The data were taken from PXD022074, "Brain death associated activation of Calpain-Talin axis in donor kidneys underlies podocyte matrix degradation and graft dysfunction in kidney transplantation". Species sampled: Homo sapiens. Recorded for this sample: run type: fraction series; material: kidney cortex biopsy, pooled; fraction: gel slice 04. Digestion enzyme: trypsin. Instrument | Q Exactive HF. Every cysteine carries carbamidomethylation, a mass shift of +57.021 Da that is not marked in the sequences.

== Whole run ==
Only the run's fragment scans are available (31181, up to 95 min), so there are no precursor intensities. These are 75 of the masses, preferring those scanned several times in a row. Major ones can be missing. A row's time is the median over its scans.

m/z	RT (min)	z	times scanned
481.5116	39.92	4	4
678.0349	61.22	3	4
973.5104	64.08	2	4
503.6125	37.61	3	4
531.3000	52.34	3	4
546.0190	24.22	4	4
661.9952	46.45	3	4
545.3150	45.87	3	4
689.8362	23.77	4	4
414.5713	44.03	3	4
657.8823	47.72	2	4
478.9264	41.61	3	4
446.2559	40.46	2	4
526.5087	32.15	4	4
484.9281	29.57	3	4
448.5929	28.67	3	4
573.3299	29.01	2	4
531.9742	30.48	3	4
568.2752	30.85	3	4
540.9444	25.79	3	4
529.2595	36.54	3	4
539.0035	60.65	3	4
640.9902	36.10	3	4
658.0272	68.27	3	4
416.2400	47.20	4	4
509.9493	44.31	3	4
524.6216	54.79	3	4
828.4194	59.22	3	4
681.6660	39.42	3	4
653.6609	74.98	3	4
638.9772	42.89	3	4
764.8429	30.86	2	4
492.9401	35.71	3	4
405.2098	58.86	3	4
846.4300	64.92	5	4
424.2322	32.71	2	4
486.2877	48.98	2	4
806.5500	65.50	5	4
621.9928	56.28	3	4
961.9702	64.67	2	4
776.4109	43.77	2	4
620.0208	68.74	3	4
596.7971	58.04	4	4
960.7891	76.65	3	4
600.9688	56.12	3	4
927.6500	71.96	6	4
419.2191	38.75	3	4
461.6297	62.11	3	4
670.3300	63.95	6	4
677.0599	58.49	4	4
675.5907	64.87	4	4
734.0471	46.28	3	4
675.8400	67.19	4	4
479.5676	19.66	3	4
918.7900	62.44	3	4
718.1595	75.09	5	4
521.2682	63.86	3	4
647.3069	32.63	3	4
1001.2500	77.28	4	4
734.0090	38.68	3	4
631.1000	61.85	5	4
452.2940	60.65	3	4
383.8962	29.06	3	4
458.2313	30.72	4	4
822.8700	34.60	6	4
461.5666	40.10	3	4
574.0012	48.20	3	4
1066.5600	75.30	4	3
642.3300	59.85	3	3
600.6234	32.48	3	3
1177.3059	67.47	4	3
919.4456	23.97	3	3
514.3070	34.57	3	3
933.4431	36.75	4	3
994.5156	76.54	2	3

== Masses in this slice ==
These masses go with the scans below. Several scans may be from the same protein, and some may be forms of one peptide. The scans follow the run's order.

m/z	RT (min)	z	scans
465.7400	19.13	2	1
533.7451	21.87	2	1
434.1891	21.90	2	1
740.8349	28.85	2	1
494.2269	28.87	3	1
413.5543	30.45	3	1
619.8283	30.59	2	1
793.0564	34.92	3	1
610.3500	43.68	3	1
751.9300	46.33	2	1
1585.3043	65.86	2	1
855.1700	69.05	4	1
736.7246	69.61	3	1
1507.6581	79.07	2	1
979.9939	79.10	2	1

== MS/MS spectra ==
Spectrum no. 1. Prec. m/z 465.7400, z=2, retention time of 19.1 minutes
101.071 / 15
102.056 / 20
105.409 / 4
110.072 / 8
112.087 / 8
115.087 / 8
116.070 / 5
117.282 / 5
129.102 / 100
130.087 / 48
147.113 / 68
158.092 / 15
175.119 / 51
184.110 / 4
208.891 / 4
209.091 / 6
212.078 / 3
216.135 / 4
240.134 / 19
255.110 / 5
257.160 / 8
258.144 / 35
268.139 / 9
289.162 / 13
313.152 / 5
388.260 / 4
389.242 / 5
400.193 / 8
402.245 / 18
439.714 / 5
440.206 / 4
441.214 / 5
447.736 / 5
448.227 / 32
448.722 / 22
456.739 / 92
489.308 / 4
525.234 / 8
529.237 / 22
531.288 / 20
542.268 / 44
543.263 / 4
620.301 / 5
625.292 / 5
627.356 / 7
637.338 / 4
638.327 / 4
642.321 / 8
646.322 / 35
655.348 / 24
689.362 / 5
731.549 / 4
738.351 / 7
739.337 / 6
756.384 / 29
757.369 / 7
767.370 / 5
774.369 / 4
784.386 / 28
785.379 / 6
Peptide call: QRDELNR (99%)
Explained peaks: 175.119 = y1, 289.162 = y2, 402.245 = y3, 531.288 = y4, 646.322 = y5, 400.193 = b3, 529.237 = b4, 642.321 = b5, 158.092 = y1-NH3, 268.139 = b2-NH3, 625.292 = b5-NH3, 313.152 = b5-NH3++, 738.351 = b6-H2O, 739.337 = b6-NH3, 101.071 = a1, 456.739 = p-H2O++, 102.056 = imm. E, 112.087 = imm. R-NH3

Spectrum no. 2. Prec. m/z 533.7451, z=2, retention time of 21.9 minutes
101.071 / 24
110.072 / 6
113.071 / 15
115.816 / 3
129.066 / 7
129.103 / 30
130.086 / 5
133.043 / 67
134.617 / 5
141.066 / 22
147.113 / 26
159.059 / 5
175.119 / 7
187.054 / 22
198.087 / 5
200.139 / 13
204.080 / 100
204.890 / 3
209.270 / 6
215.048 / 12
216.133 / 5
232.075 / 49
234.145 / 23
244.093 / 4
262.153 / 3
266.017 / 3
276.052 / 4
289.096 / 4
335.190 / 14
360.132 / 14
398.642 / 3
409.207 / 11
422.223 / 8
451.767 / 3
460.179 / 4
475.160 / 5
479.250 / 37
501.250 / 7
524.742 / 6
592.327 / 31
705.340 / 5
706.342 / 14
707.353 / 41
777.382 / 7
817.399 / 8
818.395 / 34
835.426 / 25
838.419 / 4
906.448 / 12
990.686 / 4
Peptide call: CAQDLGSTSK (99%)
Explained peaks: 147.113 = y1, 234.145 = y2, 335.190 = y3, 422.223 = y4, 479.250 = y5, 592.327 = y6, 707.353 = y7, 835.426 = y8, 906.448 = y9, 232.075 = b2, 360.132 = b3, 475.160 = b4, 129.103 = y1-H2O, 130.086 = y1-NH3, 216.133 = y2-H2O, 817.399 = y8-H2O, 818.395 = y8-NH3, 409.207 = y8-H2O++, 133.043 = a1, 204.080 = a2, 524.742 = p-H2O++, 244.093 = QD internal, 101.071 = imm. Q

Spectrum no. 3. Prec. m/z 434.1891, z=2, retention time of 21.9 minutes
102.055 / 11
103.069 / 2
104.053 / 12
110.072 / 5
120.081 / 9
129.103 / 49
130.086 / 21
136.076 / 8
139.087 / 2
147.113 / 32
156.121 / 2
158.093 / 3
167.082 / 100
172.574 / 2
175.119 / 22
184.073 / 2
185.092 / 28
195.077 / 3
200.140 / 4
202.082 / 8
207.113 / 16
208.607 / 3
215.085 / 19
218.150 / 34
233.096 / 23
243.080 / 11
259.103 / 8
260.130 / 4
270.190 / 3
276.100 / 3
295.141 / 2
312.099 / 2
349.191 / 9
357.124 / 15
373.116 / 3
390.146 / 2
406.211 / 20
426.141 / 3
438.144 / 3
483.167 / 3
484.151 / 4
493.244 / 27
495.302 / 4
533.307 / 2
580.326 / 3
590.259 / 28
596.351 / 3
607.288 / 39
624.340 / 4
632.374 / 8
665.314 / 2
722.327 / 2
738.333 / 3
Peptide call: EMNSGMAK (99%)
Explained peaks: 147.113 = y1, 218.150 = y2, 349.191 = y3, 406.211 = y4, 493.244 = y5, 607.288 = y6, 738.333 = y7, 129.103 = y1-H2O, 130.086 = y1-NH3, 200.140 = y2-H2O, 590.259 = y6-NH3, 295.141 = y6-H2O++, 243.080 = b2-H2O, 357.124 = b3-H2O, 102.055 = a1, 233.096 = a2, 184.073 = NS-H2O internal, 202.082 = NS internal, 259.103 = NSG internal, 276.100 = SGM internal, 390.146 = MNSG internal, 104.053 = imm. M

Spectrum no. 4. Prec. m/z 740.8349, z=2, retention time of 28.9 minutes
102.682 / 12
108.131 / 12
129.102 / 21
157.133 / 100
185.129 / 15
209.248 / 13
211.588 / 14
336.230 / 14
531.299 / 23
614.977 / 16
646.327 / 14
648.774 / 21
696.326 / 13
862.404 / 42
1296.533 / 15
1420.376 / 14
Peptide call: ALDGDFSEDNRNK (90%)
Explained peaks: 531.299 = y4, 646.327 = y5, 862.404 = y7, 1296.533 = y11, 648.774 = y11++, 185.129 = b2, 129.102 = y1-H2O, 157.133 = a2

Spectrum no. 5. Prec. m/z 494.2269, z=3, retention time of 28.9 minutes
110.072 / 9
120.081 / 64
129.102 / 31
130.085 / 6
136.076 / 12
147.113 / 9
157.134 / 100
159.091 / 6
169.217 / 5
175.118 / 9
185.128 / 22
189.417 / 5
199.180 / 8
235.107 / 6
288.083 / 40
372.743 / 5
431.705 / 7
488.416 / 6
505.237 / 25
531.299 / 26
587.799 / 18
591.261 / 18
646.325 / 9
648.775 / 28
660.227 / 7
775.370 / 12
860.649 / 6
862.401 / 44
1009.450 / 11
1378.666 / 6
The same neutral mass as scan 4, in a different charge state and at about the same time. The peaks in common include scan 4's b2, y4, y5, y7 and y11++.
Peptide call: ALDGDFSEDNRNK (99%)
Explained peaks: 147.113 = y1, 531.299 = y4, 646.325 = y5, 775.370 = y6, 862.401 = y7, 431.705 = y7++, 505.237 = y8++, 591.261 = y10++, 648.775 = y11++, 185.128 = b2, 129.102 = y1-H2O, 130.085 = y1-NH3, 157.134 = a2, 235.107 = FS internal, 288.083 = DGD internal, 120.081 = imm. F

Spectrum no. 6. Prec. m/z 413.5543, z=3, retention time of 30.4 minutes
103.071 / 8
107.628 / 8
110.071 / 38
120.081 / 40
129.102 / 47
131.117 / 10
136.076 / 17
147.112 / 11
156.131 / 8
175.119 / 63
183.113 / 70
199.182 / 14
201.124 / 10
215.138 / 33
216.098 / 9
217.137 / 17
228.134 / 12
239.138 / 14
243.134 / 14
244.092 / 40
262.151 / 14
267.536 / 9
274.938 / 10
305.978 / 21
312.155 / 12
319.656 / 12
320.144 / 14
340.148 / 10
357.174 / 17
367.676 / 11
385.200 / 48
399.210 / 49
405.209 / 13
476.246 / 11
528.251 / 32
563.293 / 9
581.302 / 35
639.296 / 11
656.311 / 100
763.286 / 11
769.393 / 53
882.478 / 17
Peptide call: LNELLQEHSR (99%)
Explained peaks: 175.119 = y1, 262.151 = y2, 399.210 = y3, 528.251 = y4, 656.311 = y5, 769.393 = y6, 385.200 = y6++, 882.478 = y7, 228.134 = b2, 357.174 = b3, 319.656 = y5-H2O++, 320.144 = y5-NH3++, 340.148 = b3-NH3, 215.138 = EL-CO internal, 216.098 = NE-CO internal, 243.134 = EL internal, 244.092 = NE internal, 110.071 = imm. H

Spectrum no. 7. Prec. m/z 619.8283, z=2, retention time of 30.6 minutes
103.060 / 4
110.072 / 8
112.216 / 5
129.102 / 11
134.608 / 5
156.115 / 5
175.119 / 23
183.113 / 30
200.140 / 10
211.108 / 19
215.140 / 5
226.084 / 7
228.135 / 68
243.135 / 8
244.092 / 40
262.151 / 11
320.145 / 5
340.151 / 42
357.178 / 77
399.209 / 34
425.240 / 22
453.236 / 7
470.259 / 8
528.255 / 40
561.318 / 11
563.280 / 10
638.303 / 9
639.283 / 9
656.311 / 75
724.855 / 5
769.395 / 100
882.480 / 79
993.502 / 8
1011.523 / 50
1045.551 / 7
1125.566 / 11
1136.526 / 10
The same neutral mass as scan 6, at another charge and at about the same time. Recurring here: scan 6's b3, y1, y2, y3, y4, y5, y6 and y7.
Peptide call: LNELLQEHSR (99%)
Explained peaks: 175.119 = y1, 262.151 = y2, 399.209 = y3, 528.255 = y4, 656.311 = y5, 769.395 = y6, 882.480 = y7, 1011.523 = y8, 1125.566 = y9, 228.135 = b2, 357.178 = b3, 470.259 = b4, 638.303 = y5-H2O, 639.283 = y5-NH3, 320.145 = y5-NH3++, 211.108 = b2-NH3, 340.151 = b3-NH3, 453.236 = b4-NH3, 200.140 = a2, 215.140 = EL-CO internal, 226.084 = NE-H2O internal, 243.135 = EL internal, 244.092 = NE internal, 110.072 = imm. H

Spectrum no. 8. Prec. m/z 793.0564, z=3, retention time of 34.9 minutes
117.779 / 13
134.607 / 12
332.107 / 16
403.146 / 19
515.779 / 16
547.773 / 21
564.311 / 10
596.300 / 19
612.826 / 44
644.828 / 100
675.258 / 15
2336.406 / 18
Peptide call: [Acetyl]-SSDASQGVITTPPPPSM[Oxidation]PHKER (90%)
Explained peaks: 547.773 = y9++, 596.300 = y10++, 644.828 = y11++, 332.107 = b3, 403.146 = b4, 675.258 = b7, 612.826 = y11-CH4SO++

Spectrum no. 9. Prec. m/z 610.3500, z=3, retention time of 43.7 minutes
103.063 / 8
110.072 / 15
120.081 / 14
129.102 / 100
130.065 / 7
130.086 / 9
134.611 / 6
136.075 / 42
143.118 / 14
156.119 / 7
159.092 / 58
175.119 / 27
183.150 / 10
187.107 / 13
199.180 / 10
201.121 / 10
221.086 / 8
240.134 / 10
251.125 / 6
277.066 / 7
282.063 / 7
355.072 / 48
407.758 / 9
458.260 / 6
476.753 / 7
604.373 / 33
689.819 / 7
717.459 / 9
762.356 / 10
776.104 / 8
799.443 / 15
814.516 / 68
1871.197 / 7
Peptide call: TKEVLQEWPLTTVKR isolated at M+1 (85%)
Explained peaks: 175.119 = y1, 604.373 = y5, 717.459 = y6, 814.516 = y7, 407.758 = y7++, 458.260 = b4, 159.092 = imm. W

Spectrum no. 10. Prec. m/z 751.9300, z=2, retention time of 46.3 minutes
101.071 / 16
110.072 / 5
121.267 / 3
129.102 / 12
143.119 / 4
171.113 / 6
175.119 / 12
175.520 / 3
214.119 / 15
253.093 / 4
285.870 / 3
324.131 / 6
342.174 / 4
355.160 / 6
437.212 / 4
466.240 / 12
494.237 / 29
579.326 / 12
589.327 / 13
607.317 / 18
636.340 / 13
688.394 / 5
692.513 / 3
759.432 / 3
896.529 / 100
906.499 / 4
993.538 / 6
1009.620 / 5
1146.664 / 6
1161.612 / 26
Peptide call: AVADHIPQLVQGVR (90%)
Explained peaks: 175.119 = y1, 896.529 = y8, 1009.620 = y9, 1146.664 = y10, 171.113 = b2, 494.237 = b5, 607.317 = b6, 143.119 = a2, 466.240 = a5, 579.326 = a6, 253.093 = DH internal, 324.131 = ADH internal, 437.212 = ADHI internal, 101.071 = imm. Q, 110.072 = imm. H

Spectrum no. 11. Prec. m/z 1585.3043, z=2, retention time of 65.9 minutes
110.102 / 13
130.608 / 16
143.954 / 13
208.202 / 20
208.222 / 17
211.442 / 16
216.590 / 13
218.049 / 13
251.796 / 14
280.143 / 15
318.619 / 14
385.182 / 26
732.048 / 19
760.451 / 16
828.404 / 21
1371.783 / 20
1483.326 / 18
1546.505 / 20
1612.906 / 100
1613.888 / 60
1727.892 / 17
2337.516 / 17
Peptide call: ANQAIQMACQNLVDPGSSPSQVLSAATIVAK (60%)
Explained peaks: 760.451 = y8, 1371.783 = y14, 1612.906 = y17, 1727.892 = y18, 385.182 = b4, 828.404 = b8

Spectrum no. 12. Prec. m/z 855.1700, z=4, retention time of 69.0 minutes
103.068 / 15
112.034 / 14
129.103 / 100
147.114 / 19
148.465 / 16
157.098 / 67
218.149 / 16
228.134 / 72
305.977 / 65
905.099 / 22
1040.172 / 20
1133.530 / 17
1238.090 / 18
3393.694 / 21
Peptide call: GVAASTTDPAAAHAMLDSARDVMEGSAMLIQEAK isolated at M+2 (60%)
Explained peaks: 147.114 = y1, 218.149 = y2, 1133.530 = y21++, 905.099 = y26+++, 157.098 = b2, 228.134 = b3, 129.103 = a2

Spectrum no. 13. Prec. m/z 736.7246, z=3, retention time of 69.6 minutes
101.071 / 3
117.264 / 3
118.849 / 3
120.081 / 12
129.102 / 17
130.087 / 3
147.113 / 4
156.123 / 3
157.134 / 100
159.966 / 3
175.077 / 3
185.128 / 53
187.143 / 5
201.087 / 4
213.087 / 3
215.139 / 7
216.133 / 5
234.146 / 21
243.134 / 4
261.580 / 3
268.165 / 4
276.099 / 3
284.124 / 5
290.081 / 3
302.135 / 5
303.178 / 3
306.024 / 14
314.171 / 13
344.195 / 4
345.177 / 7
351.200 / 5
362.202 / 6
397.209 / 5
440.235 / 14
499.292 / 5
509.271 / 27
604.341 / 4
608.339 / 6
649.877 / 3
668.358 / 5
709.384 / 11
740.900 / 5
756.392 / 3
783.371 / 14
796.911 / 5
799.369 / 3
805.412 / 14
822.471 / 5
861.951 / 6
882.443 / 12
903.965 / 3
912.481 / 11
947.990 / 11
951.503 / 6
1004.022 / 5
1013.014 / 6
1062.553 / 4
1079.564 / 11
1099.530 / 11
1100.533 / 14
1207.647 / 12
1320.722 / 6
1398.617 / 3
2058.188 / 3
Peptide call: ALEATIECIKQELTVFQSK (99%)
Explained peaks: 147.113 = y1, 234.146 = y2, 362.202 = y3, 509.271 = y4, 608.339 = y5, 709.384 = y6, 822.471 = y7, 951.503 = y8, 1079.564 = y9, 1207.647 = y10, 604.341 = y10++, 740.900 = y12++, 805.412 = y13++, 861.951 = y14++, 912.481 = y15++, 947.990 = y16++, 185.128 = b2, 314.171 = b3, 129.102 = y1-H2O, 130.087 = y1-NH3, 216.133 = y2-H2O, 344.195 = y3-H2O, 345.177 = y3-NH3, 1062.553 = y9-NH3, 796.911 = y13-NH3++, 903.965 = y15-NH3++, 1004.022 = y17-NH3++, 157.134 = a2, 187.143 = TI-CO internal, 201.087 = EA internal, 215.139 = TI internal, 243.134 = LE internal, 284.124 = EAT-H2O internal, 290.081 = EC internal, 302.135 = EAT internal, 101.071 = imm. Q, 120.081 = imm. F
Likely interfering peptide: TRLQQELDDLLVDLDHQR/3 at m/z 736.39, with 303.178 = y2, 440.235 = y3, 783.371 = y6, 882.443 = y7, 1099.530 = b9

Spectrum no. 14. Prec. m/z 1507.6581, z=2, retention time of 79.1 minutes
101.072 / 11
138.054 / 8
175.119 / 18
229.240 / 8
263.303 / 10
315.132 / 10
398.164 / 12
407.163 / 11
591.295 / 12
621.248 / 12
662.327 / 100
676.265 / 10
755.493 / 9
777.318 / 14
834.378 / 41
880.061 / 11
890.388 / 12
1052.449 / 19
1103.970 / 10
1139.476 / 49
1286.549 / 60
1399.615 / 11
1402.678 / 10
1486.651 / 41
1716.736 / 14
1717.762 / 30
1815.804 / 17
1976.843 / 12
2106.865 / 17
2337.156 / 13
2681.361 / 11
Peptide call: YDQATDTIMCVTESIFSSMGDAGEMVR (90%)
Explained peaks: 175.119 = y1, 591.295 = y5, 662.327 = y6, 834.378 = y8, 1052.449 = y10, 1139.476 = y11, 1286.549 = y12, 1399.615 = y13, 1486.651 = y14, 1716.736 = y16, 1815.804 = y17, 2106.865 = y19, 407.163 = b3, 676.265 = b6-H2O, 777.318 = b7-H2O, 890.388 = b8-H2O, 315.132 = DQA internal, 101.072 = imm. Q

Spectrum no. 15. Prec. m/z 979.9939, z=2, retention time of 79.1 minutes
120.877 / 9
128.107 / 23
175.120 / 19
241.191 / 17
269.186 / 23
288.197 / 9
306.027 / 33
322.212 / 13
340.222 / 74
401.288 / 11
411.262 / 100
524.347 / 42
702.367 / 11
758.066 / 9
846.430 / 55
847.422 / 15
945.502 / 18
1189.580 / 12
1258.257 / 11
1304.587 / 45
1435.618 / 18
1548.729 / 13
Peptide call: [Acetyl]-LLAALMDDEVGSGEDLLR (90%)
Explained peaks: 175.120 = y1, 288.197 = y2, 401.288 = y3, 702.367 = y6, 846.430 = y8, 945.502 = y9, 1189.580 = y11, 1304.587 = y12, 1435.618 = y13, 1548.729 = y14, 269.186 = b2, 340.222 = b3, 411.262 = b4, 524.347 = b5, 322.212 = b3-H2O, 128.107 = a1, 241.191 = a2

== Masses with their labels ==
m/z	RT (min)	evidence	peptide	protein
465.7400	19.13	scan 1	QRDELNR	PAFAH1B1
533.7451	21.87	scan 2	CAQDLGSTSK	TLN2
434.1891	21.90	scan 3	EMNSGMAK	SLC12A1
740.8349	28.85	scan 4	ALDGDFSEDNRNK	TLN2
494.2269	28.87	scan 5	ALDGDFSEDNRNK	TLN2
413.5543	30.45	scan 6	LNELLQEHSR	SLC12A1
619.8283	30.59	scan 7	LNELLQEHSR	SLC12A1
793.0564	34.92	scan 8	[Acetyl]-SSDASQGVITTPPPPSM[Oxidation]PHKER	ADD3
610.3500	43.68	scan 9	TKEVLQEWPLTTVKR isolated at M+1	TLN2
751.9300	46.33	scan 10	AVADHIPQLVQGVR	TLN2
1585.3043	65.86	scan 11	ANQAIQMACQNLVDPGSSPSQVLSAATIVAK (uncertain)	TLN2, if the peptide is right
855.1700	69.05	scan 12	GVAASTTDPAAAHAMLDSARDVMEGSAMLIQEAK isolated at M+2 (uncertain)	TLN2, if the peptide is right
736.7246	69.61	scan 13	ALEATIECIKQELTVFQSK	TLN2
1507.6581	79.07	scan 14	YDQATDTIMCVTESIFSSMGDAGEMVR	TLN2
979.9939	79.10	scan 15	[Acetyl]-LLAALMDDEVGSGEDLLR	TLN2

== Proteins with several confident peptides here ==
- Scans 2, 4, 5, 9, 10, 13, 14 and 15: 7 peptides of Talin-2 (TLN2, Q9Y4G6). These scans cover residues 347-361, 596-613, 801-827, 960-973, 1089-1098, 1547-1559 and 2146-2164 of its 2542 residues. Scans 11 and 12 may belong here too.
- Scans 3, 6 and 7: 2 peptides of Solute carrier family 12 member 1 (SLC12A1, Q13621). These scans cover residues 727-734 and 1039-1048 of its 1099 residues.